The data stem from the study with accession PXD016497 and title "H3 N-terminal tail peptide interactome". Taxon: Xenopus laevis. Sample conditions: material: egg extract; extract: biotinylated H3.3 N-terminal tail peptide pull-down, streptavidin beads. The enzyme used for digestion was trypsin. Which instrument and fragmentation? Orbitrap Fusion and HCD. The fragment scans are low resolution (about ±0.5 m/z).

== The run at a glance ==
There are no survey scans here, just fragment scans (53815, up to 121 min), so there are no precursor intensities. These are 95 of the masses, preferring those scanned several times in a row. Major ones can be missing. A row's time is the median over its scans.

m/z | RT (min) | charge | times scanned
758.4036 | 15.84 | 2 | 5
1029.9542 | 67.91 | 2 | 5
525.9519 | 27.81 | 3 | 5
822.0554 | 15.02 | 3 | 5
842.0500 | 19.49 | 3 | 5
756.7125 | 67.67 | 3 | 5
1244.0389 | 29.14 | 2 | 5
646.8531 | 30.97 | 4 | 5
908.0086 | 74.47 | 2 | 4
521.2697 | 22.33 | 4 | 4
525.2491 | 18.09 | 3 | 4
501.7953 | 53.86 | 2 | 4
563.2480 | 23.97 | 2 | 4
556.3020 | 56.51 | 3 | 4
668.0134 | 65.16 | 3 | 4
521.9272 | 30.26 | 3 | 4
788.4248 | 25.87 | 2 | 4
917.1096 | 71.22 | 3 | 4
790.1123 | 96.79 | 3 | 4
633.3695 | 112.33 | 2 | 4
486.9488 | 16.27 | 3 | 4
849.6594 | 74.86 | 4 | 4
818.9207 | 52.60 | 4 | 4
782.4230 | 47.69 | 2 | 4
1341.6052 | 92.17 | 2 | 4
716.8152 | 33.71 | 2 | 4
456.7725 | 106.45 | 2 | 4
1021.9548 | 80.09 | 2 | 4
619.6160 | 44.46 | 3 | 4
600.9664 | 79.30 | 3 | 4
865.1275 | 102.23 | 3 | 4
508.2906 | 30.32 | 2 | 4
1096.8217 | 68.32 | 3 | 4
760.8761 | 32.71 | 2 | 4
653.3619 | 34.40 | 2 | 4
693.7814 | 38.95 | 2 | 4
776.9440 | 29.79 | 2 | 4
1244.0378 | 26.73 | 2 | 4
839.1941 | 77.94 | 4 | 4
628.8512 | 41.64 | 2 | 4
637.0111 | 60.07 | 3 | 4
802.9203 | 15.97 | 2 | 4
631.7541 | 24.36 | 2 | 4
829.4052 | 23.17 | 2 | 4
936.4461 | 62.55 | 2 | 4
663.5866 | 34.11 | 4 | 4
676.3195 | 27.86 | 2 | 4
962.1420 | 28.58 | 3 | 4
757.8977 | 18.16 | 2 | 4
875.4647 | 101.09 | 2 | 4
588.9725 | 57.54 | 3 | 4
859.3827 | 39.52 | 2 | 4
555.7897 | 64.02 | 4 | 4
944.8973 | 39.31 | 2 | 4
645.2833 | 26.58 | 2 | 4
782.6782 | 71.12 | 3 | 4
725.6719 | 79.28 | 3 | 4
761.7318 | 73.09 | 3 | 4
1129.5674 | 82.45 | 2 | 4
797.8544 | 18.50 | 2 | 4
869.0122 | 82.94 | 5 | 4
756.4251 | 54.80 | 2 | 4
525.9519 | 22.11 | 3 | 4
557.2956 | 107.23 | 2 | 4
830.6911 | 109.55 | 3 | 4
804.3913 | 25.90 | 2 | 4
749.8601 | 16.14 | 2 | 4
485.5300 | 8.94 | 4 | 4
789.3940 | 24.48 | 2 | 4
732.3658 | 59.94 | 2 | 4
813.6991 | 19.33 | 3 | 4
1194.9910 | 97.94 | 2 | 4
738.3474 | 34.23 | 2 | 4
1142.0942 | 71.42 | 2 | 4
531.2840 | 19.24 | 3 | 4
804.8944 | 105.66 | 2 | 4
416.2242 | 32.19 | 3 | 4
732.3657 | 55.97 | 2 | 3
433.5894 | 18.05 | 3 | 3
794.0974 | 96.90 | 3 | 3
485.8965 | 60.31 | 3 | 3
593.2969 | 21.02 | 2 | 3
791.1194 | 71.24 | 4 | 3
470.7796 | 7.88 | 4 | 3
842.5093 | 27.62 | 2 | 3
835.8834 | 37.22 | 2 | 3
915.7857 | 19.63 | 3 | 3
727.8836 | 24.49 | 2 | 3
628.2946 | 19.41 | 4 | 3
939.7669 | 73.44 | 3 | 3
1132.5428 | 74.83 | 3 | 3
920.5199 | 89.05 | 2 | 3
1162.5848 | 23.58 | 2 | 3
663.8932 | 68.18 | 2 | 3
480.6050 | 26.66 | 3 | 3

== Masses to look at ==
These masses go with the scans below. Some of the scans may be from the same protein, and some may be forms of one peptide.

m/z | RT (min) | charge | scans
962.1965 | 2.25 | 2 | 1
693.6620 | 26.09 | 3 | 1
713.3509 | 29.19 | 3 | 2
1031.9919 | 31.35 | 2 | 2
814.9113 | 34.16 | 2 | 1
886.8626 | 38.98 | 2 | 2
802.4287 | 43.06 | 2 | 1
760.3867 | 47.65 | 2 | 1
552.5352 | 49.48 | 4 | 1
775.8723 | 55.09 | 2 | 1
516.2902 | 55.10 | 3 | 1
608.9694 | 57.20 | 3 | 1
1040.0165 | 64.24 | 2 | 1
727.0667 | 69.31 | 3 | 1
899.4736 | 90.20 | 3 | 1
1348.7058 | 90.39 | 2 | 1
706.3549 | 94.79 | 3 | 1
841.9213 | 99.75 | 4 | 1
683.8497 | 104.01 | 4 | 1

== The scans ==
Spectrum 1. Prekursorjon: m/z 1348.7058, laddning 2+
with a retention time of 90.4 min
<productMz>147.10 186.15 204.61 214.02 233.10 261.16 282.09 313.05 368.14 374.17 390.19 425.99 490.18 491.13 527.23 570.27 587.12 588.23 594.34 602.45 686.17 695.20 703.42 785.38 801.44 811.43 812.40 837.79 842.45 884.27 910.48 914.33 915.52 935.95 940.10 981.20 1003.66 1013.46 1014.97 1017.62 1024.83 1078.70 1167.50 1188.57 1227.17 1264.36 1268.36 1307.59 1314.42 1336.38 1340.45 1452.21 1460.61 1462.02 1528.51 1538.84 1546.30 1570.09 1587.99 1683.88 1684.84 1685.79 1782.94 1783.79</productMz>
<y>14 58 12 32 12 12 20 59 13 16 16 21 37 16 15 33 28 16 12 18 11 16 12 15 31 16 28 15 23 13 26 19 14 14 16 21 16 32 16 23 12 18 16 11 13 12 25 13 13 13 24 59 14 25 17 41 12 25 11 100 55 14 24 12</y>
Putative peptide: NVVIDPYLVPGGGASEMSVAHILTEK, probability 0.90
Source protein: T-complex protein 1 subunit gamma (cct3, P50143)
Fragment assignments: y1+ +K 147.10 | y4+ +LTE 490.18 | y7+ +AHI 811.43 | y8+ +V 910.48 | y17+ 1683.88 | y17++ 842.45 | y18+ +V 1782.94 | y21++ +PYL 1078.70 | b2+ +NV 214.02 | b3+ +V 313.05 | b4+ +I 425.99 | b7+ +DPY 801.44 | b8+ +L 914.33 | b9+ +V 1013.46 | b11+ +PG 1167.50 | a2+ 186.15 | y4+ M+1 491.13 | b8+ M+1 915.52 | y17+ M+1 1684.84 | y18+ M+1 1783.79

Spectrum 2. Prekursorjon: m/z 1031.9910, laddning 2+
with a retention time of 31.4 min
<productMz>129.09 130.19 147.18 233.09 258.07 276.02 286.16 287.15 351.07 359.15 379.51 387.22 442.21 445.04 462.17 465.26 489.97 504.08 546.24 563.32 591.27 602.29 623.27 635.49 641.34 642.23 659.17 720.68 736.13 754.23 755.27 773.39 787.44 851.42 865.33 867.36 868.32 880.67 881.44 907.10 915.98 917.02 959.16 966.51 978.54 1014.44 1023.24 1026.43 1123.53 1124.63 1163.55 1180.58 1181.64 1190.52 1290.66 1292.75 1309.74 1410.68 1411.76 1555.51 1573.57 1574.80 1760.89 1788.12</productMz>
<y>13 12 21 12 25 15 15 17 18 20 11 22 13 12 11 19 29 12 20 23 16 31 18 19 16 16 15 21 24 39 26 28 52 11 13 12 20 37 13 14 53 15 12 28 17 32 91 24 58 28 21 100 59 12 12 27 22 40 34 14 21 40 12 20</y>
Putative peptide: MTAGEYTEGPPRPLSAEEK, probability 0.99
Source protein: Embryonic polyadenylate-binding protein 2-A (Pabpn1l-a, Q804A5)
Fragment assignments: y1+ +K 147.18 | y5+ 563.32 | y7+ +PL 773.39 | y9+ +PR 1026.43 | y10+ +P 1123.53 | y11+ +G 1180.58 | y11++ 591.27 | y12+ +E 1309.74 | y13+ +T 1410.68 | y14++ +Y 787.44 | y16++ +GE 880.67 | y17++ +A 915.98 | y18++ +T 966.51 | b2+ +MT 233.09 | b7+ 754.23 | b12+ 1290.66 | y1-H2O+ 129.09 | y2-H2O+ 258.07 | y3-H2O+ 387.22 | y5-NH3+ 546.24 | y11-NH3+ 1163.55 | b3-H2O+ 286.16 | b7-H2O+ 736.13 | b8-H2O+ 865.33 | a5+ 462.17 | y2+ or a3+ 276.02 | prec-H2O++ 1023.24 | y10+ M+1 1124.63 | y11+ M+1 1181.64 | y13+ M+1 1411.76

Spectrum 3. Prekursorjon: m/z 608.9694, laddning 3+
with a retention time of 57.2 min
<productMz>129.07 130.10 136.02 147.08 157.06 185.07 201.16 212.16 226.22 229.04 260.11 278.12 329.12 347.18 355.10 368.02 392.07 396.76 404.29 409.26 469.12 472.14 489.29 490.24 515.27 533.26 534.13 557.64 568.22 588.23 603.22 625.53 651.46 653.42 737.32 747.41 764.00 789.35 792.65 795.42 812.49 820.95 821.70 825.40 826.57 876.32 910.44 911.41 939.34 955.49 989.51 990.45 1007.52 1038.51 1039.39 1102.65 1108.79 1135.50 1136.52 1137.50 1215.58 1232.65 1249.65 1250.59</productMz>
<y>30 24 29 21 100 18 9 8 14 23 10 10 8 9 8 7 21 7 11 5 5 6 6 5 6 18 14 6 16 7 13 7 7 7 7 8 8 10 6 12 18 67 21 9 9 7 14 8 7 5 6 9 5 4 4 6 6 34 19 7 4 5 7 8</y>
Putative peptide: AINNYNPKDFDWSLK, probability 0.99
Source protein: YTH domain-containing family protein (ythdf3.L, A0A8J1L057)
Fragment assignments: y1+ +K 147.08 | y2+ +L 260.11 | y3+ +S 347.18 | y4+ +W 533.26 | y6+ +FD 795.42 | y7+ +D 910.44 | y8+ +K 1038.51 | y9+ +P 1135.50 | y9++ 568.22 | y10+ +N 1249.65 | y10++ 625.53 | y12++ +NY 764.00 | y13++ +N 820.95 | b2+ +AI 185.07 | y1-H2O+ 129.07 | y3-H2O+ 329.12 | y4-H2O+ 515.27 | y10-NH3+ 1232.65 | a2+ 157.06 | prec-H2O+++ 603.22 | imm. Y 136.02 | y7+ M+1 911.41 | y9+ M+1 1136.52

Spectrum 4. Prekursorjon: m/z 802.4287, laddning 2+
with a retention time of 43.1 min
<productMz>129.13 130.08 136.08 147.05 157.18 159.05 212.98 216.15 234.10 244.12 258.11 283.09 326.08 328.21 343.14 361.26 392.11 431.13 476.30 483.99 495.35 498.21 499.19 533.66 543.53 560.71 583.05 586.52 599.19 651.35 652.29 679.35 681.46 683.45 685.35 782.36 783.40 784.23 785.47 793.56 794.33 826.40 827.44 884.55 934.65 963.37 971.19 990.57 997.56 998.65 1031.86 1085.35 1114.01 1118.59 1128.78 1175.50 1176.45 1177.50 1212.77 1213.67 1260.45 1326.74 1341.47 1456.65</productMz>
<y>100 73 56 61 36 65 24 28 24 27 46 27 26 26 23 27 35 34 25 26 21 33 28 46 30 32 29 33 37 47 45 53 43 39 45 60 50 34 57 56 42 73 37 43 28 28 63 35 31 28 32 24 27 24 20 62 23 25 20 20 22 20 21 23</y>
Putative peptide: MMGRPVLVLSQNMK, probability 0.99
Source protein: T-complex protein 1 subunit gamma (cct3, P50143)
Fragment assignments: y1+ +K 147.05 | y3+ +NM 392.11 | y9+ 1031.86 | y10+ +P 1128.78 | b4+ 476.30 | b7+ +PVL 785.47 | b8+ +V 884.55 | b9+ +L 997.56 | b11+ +SQ 1212.77 | b12+ +N 1326.74 | y1-H2O+ 129.13 | prec-H2O++ 793.56

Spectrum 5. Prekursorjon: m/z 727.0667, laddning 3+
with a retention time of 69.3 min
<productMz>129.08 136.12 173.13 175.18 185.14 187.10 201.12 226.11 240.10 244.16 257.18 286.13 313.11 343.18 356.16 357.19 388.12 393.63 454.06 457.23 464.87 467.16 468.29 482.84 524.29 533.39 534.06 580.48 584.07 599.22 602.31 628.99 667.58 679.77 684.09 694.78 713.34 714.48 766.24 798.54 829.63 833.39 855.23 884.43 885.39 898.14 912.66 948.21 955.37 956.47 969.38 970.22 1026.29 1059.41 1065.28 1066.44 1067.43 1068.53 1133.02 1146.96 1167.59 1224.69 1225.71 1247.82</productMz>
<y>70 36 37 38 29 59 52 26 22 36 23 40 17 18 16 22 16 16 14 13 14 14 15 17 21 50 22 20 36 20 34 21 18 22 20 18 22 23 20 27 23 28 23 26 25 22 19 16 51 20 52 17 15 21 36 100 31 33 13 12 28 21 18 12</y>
Putative peptide: AAVTLQQSGVGVLAAVDSTVHR, probability 0.99
Source protein: Protein disulfide-isomerase A5 (pdia5.L, Q6DF81)
Fragment assignments: y1+ +R 175.18 | y5+ 599.22 | y6+ +D 714.48 | y8+ +AV 884.43 | y9+ +A 955.37 | y10+ +L 1068.53 | y11+ +V 1167.59 | y16++ 798.54 | y19++ +TLQ 969.38 | y20+++ +V 679.77 | b4+ 343.18 | b15++ 684.09 | y11++ or b6+ 584.07 | b13+ or y12+ 1224.69 | y9+ M+1 956.47

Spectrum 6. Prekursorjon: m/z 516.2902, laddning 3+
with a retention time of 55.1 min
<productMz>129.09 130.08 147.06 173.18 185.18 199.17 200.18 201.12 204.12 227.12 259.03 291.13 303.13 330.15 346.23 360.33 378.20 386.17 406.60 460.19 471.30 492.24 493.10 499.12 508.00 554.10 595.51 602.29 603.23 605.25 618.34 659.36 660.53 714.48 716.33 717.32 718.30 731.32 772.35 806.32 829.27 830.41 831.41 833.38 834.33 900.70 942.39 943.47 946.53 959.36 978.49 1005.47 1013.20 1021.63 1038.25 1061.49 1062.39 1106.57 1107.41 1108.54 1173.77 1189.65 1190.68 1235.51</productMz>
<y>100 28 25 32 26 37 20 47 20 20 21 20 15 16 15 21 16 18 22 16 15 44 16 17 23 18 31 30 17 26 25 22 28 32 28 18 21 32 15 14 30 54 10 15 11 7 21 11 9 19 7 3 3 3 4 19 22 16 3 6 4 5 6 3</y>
Putative peptide: ILMKDIDILNSSGK, probability 0.99
Source protein: ISWI protein (smarca5.S, Q6DFM0)
Fragment assignments: y1+ +K 147.06 | y2+ +G 204.12 | y3+ +S 291.13 | y4+ +S 378.20 | y5+ +N 492.24 | y6+ +L 605.25 | y6++ 303.13 | y7+ +I 718.30 | y8+ +D 833.38 | y9+ +I 946.53 | y10+ +D 1061.49 | y11+ +K 1189.65 | y11++ 595.51 | b2+ +IL 227.12 | b6+ 714.48 | b7+ +D 829.27 | b8+ +I 942.39 | y1-H2O+ 129.09 | a2+ 199.17 | a3+ 330.15 | y5+ M+1 493.10 | b8+ M+1 943.47

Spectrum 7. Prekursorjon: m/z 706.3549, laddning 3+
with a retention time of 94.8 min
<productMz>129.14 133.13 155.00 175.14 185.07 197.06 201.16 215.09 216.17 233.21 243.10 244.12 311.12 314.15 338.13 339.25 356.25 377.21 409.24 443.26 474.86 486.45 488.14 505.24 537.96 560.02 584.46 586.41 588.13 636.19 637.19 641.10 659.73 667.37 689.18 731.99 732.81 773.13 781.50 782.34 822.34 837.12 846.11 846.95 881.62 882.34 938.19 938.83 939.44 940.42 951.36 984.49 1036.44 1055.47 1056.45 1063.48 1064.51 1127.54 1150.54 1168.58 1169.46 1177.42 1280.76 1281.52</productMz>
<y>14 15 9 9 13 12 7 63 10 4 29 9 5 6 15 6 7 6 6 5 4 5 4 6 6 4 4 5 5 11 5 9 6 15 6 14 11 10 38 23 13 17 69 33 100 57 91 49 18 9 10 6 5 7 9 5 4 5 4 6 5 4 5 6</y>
Putative peptide: EILAEVERNLQDAMQVCR, probability 0.99
Source protein: T-complex protein 1 subunit gamma (cct3, P50143)
Fragment assignments: y1+ +R 175.14 | y3+ +VC 377.21 | y4+ +Q 505.24 | y5+ +M 636.19 | y7+ +DA 822.34 | y9+ +LQ 1063.48 | y10+ +N 1177.42 | y11++ +R 667.37 | y12++ +E 731.99 | y13++ +V 781.50 | y14++ +E 846.11 | y15++ +A 881.62 | y15+++ 588.13 | y16++ +L 938.19 | b2+ +EI 243.10 | b3+ +L 356.25 | b10++ 584.46 | y14-H2O++ 837.12 | b3-H2O+ 338.13 | b4-H2O+ 409.24 | b9-H2O+ 1036.44 | b10-NH3+ 1150.54 | a2+ 215.09 | y5+ M+1 637.19 | y9+ M+1 1064.51

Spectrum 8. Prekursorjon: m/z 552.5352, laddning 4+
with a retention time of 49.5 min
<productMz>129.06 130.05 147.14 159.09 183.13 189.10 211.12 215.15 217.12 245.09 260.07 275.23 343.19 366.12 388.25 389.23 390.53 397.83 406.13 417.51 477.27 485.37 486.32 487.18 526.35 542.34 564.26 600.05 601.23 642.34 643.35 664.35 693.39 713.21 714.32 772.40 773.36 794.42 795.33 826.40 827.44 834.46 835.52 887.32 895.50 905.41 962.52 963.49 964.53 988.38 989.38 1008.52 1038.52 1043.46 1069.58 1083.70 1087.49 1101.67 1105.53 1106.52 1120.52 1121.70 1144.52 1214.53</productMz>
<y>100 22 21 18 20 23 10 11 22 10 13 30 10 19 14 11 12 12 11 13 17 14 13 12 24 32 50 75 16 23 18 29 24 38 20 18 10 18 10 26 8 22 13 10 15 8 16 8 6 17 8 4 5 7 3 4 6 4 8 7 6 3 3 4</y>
Putative peptide: TDELREEDVGTGAGLFEIKK, probability 0.99
Source protein: T-complex protein 1 subunit gamma (cct3, P50143)
Fragment assignments: y1+ +K 147.14 | y2+ +K 275.23 | y3+ +I 388.25 | y5+ +FE 664.35 | y7+ +GL 834.46 | y8+ +A 905.41 | y9+ +G 962.52 | y11+ +GT 1120.52 | b2+ +TD 217.12 | b8+ 988.38 | b9+ +V 1087.49 | b10+ +G 1144.52 | b15++ 772.40 | y1-H2O+ 129.06 | b9-H2O+ 1069.58 | a2+ 189.10 | y7+ M+1 835.52 | y9+ M+1 963.49 | b8+ M+1 989.38 | y11+ M+1 1121.70

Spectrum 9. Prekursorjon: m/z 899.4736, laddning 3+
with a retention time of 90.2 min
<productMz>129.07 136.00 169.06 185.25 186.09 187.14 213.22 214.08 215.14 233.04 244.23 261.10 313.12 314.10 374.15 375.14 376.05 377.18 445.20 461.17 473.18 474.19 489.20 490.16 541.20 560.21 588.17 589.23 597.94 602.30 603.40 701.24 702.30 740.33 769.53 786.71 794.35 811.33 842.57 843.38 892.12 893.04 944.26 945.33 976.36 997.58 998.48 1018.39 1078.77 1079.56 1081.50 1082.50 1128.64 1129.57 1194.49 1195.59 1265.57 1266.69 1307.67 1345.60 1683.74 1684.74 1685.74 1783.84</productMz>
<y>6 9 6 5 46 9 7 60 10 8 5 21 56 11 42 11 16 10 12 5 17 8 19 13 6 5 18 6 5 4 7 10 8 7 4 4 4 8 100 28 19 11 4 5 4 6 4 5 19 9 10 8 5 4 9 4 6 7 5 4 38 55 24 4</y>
Same neutral mass as scan 1, at another charge and at about the same time. The peaks in common include that scan's b2+, b3+, y7+, y17+, y17++ and y21++.
Putative peptide: NVVIDPYLVPGGGASEMSVAHILTEK, probability 0.99
Source protein: T-complex protein 1 subunit gamma (cct3, P50143)
Fragment assignments: y3+ +TEK 377.18 | y5+ +IL 603.40 | y6+ +H 740.33 | y7+ +A 811.33 | y9+ +SV 997.58 | y10+ +M 1128.64 | y17+ 1683.74 | y17++ 842.57 | y18++ +V 892.12 | y21++ +PYL 1078.77 | b2+ +NV 214.08 | b3+ +V 313.12 | b5+ +ID 541.20 | y1-H2O+ 129.07 | y4-NH3+ 473.18 | b25-H2O++ 1266.69 | a2+ 186.09 | imm. Y 136.00 | y9+ M+1 998.48 | y10+ M+1 1129.57

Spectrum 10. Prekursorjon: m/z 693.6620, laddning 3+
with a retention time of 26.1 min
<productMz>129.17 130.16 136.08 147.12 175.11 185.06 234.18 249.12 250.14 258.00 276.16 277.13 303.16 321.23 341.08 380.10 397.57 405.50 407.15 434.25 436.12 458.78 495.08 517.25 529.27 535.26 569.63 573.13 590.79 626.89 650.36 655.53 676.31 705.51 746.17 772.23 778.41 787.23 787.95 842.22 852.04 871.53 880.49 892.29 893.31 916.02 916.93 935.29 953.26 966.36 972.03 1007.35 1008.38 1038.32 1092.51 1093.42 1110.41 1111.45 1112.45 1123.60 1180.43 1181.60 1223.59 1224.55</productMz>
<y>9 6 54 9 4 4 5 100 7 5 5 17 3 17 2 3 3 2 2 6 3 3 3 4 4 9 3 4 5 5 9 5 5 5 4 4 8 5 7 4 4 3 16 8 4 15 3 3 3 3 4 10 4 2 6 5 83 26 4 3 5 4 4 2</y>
Against scan 2, the neutral mass is about 16.00 Da heavier. Recurring here: scan 2's y1+, y10+, y11++, y16++ and y17++. Shifted by that mass: scan 2's b2+ to 249.12.
Putative peptide: M(+15.99)TAGEYTEGPPRPLSAEEK, probability 0.99
Source protein: Embryonic polyadenylate-binding protein 2-A (Pabpn1l-a, Q804A5)
Fragment assignments: y1+ +K 147.12 | y2+ +E 276.16 | y6+ 676.31 | y10+ 1123.60 | y11++ +G 590.79 | y12++ +E 655.53 | y15++ +EYT 852.04 | y16++ +G 880.49 | y17++ +A 916.02 | b2+ +M(+15.99)T 249.12 | y1-H2O+ 129.17 | imm. Y 136.08

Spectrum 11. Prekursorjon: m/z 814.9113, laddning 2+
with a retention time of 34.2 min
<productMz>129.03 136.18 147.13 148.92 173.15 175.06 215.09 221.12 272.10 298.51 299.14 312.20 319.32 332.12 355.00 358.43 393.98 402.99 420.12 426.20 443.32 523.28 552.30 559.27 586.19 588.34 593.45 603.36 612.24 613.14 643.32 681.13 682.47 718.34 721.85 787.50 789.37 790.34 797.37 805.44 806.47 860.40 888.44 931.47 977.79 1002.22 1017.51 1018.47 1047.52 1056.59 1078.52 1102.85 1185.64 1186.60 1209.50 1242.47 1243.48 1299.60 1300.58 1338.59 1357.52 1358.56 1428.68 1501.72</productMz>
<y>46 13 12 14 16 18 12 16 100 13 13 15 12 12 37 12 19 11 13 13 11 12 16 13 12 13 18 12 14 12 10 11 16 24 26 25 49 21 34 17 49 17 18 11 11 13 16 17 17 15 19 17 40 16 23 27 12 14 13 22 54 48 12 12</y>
Putative peptide: VTEGGPAEVAGLQTGDK, probability 0.99
Source protein: Tax1-binding protein 3 (tax1bp3.S, Q6DKL6)
Fragment assignments: y1+ +K 147.13 | y4+ +TGD 420.12 | y7+ +GLQ 718.34 | y8+ +A 789.37 | y9+ +V 888.44 | y10+ +E 1017.51 | y12+ +PA 1185.64 | y12++ 593.45 | y13+ +G 1242.47 | y14+ +G 1299.60 | y15+ +E 1428.68 | b7+ 612.24 | b13+ 1209.50 | y1-H2O+ 129.03 | y6-H2O+ 643.32 | b3-H2O+ 312.20 | b5-H2O+ 426.20 | b6-H2O+ 523.28 | a2+ 173.15 | y8+ M+1 790.34 | y12+ M+1 1186.60 | y13+ M+1 1243.48 | y14+ M+1 1300.58

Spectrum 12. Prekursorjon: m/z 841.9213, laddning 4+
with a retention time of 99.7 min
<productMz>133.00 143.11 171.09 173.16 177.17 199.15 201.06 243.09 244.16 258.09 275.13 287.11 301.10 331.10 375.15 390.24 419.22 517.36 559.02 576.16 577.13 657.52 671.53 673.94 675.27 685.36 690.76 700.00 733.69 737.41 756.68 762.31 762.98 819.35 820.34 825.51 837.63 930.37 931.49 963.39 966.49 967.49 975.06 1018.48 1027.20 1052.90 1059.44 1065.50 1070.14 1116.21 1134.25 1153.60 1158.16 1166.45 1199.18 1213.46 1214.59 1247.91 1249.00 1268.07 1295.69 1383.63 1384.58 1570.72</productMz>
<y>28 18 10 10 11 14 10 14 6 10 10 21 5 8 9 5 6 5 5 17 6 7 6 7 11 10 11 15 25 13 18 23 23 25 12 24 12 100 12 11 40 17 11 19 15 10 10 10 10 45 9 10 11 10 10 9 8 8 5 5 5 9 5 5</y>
Putative peptide: AVFTGHSAVVEDVAWHLLHESLFGSVADDQK, probability 0.99
Source protein: Histone-binding protein RBBP7 (rbbp7, Q8AVH1)
Fragment assignments: y2+ +QK 275.13 | y3+ +D 390.24 | y5+ +AD 576.16 | y6+ +V 675.27 | y7+ +S 762.31 | y8+ +G 819.35 | y9+ +F 966.49 | y11+ +SL 1166.45 | y12+ +E 1295.69 | y18++ 1027.20 | y20++ +DV 1134.25 | y22++ +VE 1247.91 | y29+++ 1065.50 | b2+ +AV 171.09 | b4+ +FT 419.22 | b12+ 1213.46 | b14+ +VA 1383.63 | b19+++ 690.76 | b20+++ +E 733.69 | b21+++ +S 762.98 | b26+++ 930.37 | y2-NH3+ 258.09 | b3-NH3+ 301.10 | a2+ 143.11 | y20+++ or b21-H2O+++ 756.68 | y18-NH3++ or y18-H2O++ 1018.48 | prec-H2O++++ 837.63 | y5+ M+1 577.13 | y8+ M+1 820.34 | y9+ M+1 967.49 | b12+ M+1 1214.59 | b14+ M+1 1384.58

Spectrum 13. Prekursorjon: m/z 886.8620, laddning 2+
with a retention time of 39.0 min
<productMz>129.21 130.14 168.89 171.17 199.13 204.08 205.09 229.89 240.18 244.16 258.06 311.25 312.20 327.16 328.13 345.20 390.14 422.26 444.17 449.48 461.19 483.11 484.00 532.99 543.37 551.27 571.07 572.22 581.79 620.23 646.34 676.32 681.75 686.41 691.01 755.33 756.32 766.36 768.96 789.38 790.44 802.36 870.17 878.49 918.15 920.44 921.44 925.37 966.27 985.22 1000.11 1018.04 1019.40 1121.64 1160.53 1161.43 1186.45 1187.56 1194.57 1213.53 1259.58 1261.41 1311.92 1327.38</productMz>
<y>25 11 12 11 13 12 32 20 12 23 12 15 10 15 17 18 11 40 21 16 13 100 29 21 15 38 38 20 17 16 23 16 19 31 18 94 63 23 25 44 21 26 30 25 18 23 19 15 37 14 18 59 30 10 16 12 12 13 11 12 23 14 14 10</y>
Putative peptide: none found

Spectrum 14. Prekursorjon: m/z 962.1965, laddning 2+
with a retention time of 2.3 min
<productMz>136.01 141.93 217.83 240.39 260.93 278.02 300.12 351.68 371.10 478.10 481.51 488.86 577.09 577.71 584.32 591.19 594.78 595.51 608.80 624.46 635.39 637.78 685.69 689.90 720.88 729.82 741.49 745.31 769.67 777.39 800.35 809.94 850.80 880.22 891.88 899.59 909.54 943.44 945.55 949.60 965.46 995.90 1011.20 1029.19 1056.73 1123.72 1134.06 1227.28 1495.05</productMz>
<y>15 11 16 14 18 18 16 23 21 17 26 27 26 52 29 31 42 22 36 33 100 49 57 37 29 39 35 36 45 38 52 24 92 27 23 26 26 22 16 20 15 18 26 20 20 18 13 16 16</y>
Putative peptide: no reliable match

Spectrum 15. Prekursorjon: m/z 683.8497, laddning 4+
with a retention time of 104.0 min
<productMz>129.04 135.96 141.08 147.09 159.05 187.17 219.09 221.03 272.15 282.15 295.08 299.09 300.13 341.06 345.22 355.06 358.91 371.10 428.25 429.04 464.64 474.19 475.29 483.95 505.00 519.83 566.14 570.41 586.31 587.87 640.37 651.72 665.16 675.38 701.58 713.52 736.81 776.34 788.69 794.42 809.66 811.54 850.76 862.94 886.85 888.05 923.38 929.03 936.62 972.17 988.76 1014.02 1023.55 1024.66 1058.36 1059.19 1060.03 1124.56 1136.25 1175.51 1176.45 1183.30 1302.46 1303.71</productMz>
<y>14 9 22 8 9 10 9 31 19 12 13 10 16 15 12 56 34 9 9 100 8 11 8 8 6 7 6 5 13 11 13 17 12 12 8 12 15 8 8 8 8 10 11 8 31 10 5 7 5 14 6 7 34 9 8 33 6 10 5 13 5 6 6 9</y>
Putative peptide: LWADMACGIALDAVKTVELEENGRK, probability 0.99
Source protein: T-complex protein 1 subunit gamma (cct3, P50143)
Fragment assignments: y1+ +K 147.09 | y4+ +NGR 474.19 | y10++ 587.87 | y12++ +VK 701.58 | y13++ +A 736.81 | y14++ +D 794.42 | y15++ +L 850.76 | y16++ +A 886.85 | y20++ 1058.36 | y21++ +M 1124.56 | b2+ +LW 300.13 | b3+ +A 371.10 | b24+++ 862.94 | y1-H2O+ 129.04 | y5-NH3+ 586.31 | y19-H2O++ 1014.02 | b2-H2O+ 282.15 | a2+ 272.15 | imm. W 159.05

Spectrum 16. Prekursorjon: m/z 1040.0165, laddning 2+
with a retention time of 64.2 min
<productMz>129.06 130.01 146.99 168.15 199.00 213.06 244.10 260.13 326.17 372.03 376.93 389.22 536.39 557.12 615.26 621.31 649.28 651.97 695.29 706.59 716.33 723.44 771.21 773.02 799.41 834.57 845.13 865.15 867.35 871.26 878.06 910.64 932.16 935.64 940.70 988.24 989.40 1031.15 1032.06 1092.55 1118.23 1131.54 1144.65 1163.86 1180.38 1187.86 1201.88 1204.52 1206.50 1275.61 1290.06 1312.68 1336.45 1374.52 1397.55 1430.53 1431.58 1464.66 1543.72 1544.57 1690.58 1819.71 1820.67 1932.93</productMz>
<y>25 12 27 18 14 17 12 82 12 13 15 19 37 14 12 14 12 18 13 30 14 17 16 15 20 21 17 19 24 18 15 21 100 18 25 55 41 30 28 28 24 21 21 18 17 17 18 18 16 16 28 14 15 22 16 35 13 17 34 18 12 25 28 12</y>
Against scan 8, the neutral mass is about 128.09 Da lighter. Recurring here: that scan's b8+, b10+ and y1+. Shifted by that mass: scan 8's y3+ to 260.13 (y2+ here), y5+ to 536.39 (y4+ here), y7+ to 706.59 (y6+ here), y9+ to 834.57 (y8+ here).
Putative peptide: TDELREEDVGTGAGLFEIK, probability 0.99
Source protein: T-complex protein 1 subunit gamma (cct3, P50143)
Fragment assignments: y1+ +K 146.99 | y2+ +I 260.13 | y3+ +E 389.22 | y4+ +F 536.39 | y5+ +L 649.28 | y6+ +G 706.59 | y8+ +GA 834.57 | y9+ +T 935.64 | y12+ +DVG 1206.50 | y14+ +EE 1464.66 | y16++ +LR 867.35 | y17++ +E 932.16 | b5+ 615.26 | b8+ +EED 988.24 | b10+ +VG 1144.65 | b12++ +TG 651.97 | b14+ +AG 1430.53 | b15+ +L 1543.72 | b16+ +F 1690.58 | b17+ +E 1819.71 | b17++ 910.64 | b18+ +I 1932.93 | y1-H2O+ 129.06 | b2-H2O+ 199.00 | a6+ 716.33 | prec-H2O++ 1031.15 | b8+ M+1 989.40 | b14+ M+1 1431.58 | b15+ M+1 1544.57 | b17+ M+1 1820.67

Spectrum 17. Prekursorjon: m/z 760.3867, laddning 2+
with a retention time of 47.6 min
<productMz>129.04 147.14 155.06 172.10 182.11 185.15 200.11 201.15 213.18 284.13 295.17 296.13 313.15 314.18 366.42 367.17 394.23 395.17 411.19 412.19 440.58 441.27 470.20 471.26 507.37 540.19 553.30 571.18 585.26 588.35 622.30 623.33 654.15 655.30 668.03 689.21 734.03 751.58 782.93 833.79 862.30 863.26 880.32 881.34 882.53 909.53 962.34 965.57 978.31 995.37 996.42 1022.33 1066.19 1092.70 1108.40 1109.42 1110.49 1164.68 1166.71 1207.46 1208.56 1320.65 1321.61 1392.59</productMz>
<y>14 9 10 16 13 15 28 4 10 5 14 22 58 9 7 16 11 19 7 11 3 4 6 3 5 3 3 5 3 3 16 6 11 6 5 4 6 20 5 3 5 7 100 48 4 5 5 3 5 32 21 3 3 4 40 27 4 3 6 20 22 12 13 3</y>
Putative peptide: QALVLDPENETYK, probability 0.99
Source protein: Small glutamine-rich tetratricopeptide repeat-containing protein alpha (sgta.S, Q6NTZ8)
Fragment assignments: y1+ +K 147.14 | y3+ +TY 411.19 | y4+ +E 540.19 | y5+ +N 654.15 | y7+ +PE 880.32 | y7++ 440.58 | y8+ +D 995.37 | y9+ +L 1108.40 | y10+ +V 1207.46 | y11+ +L 1320.65 | b2+ +QA 200.11 | b3+ +L 313.15 | b4+ +V 412.19 | y1-H2O+ 129.04 | y7-H2O+ 862.30 | y7-NH3+ 863.26 | y8-NH3+ 978.31 | b2-H2O+ 182.11 | b3-H2O+ 295.17 | b3-NH3+ 296.13 | b4-H2O+ 394.23 | b4-NH3+ 395.17 | b5-H2O+ 507.37 | b6-H2O+ 622.30 | b9-H2O+ 962.34 | a2+ 172.10 | prec-H2O++ 751.58 | y5+ M+1 655.30 | y7+ M+1 881.34 | y8+ M+1 996.42

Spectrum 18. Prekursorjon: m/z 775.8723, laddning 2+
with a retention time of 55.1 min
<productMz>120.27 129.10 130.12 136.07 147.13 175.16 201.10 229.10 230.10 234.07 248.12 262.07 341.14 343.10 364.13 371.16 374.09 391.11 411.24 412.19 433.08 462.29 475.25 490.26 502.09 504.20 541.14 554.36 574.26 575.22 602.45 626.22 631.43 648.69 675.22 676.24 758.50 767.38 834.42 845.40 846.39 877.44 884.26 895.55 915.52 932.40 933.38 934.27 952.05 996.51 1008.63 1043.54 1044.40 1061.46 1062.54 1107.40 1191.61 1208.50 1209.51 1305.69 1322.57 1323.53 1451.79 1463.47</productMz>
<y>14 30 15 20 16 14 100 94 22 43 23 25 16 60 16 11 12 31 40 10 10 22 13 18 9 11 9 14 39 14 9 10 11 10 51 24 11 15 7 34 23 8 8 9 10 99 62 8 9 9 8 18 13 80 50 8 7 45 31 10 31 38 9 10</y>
Putative peptide: VENFESAVTYYTK, probability 0.95
Source protein: Small glutamine-rich tetratricopeptide repeat-containing protein alpha (sgta.S, Q6NTZ8)
Fragment assignments: y1+ +K 147.13 | y2+ +T 248.12 | y3+ +Y 411.24 | y4+ +Y 574.26 | y5+ +T 675.22 | y7+ +AV 845.40 | y8+ +S 932.40 | y9+ +E 1061.46 | y10+ +F 1208.50 | y11+ +N 1322.57 | b2+ +VE 229.10 | b3+ +N 343.10 | b4+ +F 490.26 | y1-H2O+ 129.10 | y9-H2O+ 1043.54 | y10-NH3+ 1191.61 | a2+ 201.10 | imm. Y 136.07 | y3+ M+1 412.19 | y4+ M+1 575.22 | y5+ M+1 676.24 | y7+ M+1 846.39 | y8+ M+1 933.38 | y9+ M+1 1062.54 | y10+ M+1 1209.51

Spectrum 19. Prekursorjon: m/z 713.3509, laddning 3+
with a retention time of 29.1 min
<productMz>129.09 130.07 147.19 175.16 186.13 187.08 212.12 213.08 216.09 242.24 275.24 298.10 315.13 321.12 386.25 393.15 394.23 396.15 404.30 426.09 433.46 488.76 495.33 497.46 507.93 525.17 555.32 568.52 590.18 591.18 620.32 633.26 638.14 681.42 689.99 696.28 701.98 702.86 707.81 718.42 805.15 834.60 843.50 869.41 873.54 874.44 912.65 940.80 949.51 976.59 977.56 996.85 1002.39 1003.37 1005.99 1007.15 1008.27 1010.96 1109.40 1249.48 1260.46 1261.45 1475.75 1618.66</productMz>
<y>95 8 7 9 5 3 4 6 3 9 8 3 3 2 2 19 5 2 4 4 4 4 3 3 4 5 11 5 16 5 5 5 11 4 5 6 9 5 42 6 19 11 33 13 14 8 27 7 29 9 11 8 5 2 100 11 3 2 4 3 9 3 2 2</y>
Putative peptide: KGESQTEIEITREEDFAR, probability 0.99
Source protein: T-complex protein 1 subunit gamma (cct3, P50143)
Fragment assignments: y1+ +R 175.16 | y3+ +FA 393.15 | y10++ 633.26 | y11++ +I 689.99 | y13++ +TE 805.15 | y14++ +Q 869.41 | y15++ +S 912.65 | b2+ +KG 186.13 | b3+ +E 315.13 | b9+ 1002.39 | y5-NH3+ 620.32 | b3-NH3+ 298.10 | b8+ or b15++ 873.54 | y17-H2O++ or y17-NH3++ 996.85 | prec-H2O+++ 707.81 | y3+ M+1 394.23 | b9+ M+1 1003.37

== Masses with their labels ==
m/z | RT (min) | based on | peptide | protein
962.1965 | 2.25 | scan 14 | unlabelled | -
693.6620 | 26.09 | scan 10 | M(+15.99)TAGEYTEGPPRPLSAEEK | Pabpn1l-a
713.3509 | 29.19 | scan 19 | KGESQTEIEITREEDFAR | cct3
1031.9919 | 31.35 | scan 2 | MTAGEYTEGPPRPLSAEEK | Pabpn1l-a
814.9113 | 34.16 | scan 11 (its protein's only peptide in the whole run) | VTEGGPAEVAGLQTGDK | tax1bp3.S (rests on one peptide)
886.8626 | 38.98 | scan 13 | unlabelled | -
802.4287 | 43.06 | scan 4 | MMGRPVLVLSQNMK | cct3
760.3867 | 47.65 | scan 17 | QALVLDPENETYK | sgta.S
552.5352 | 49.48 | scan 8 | TDELREEDVGTGAGLFEIKK | cct3
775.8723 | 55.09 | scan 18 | VENFESAVTYYTK | sgta.S
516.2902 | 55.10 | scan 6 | ILMKDIDILNSSGK | smarca5.S
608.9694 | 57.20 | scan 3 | AINNYNPKDFDWSLK | ythdf3.L
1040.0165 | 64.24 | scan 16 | TDELREEDVGTGAGLFEIK | cct3
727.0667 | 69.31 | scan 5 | AAVTLQQSGVGVLAAVDSTVHR | pdia5.L
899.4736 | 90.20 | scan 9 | NVVIDPYLVPGGGASEMSVAHILTEK | cct3
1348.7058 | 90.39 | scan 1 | NVVIDPYLVPGGGASEMSVAHILTEK | cct3
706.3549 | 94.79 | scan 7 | EILAEVERNLQDAMQVCR | cct3
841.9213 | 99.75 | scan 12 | AVFTGHSAVVEDVAWHLLHESLFGSVADDQK | rbbp7
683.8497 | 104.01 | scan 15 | LWADMACGIALDAVKTVELEENGRK | cct3

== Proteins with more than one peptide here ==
- Scans 1, 4, 7, 8, 9, 15, 16 and 19: 7 peptides of T-complex protein 1 subunit gamma (cct3, P50143). These scans cover residues 1-14, 166-190, 248-265, 334-353 and 381-424 of its 547 residues.
- Scans 17 and 18: 2 peptides of Small glutamine-rich tetratricopeptide repeat-containing protein alpha (sgta.S, Q6NTZ8). These scans cover residues 101-113 and 181-193 of its 312 residues.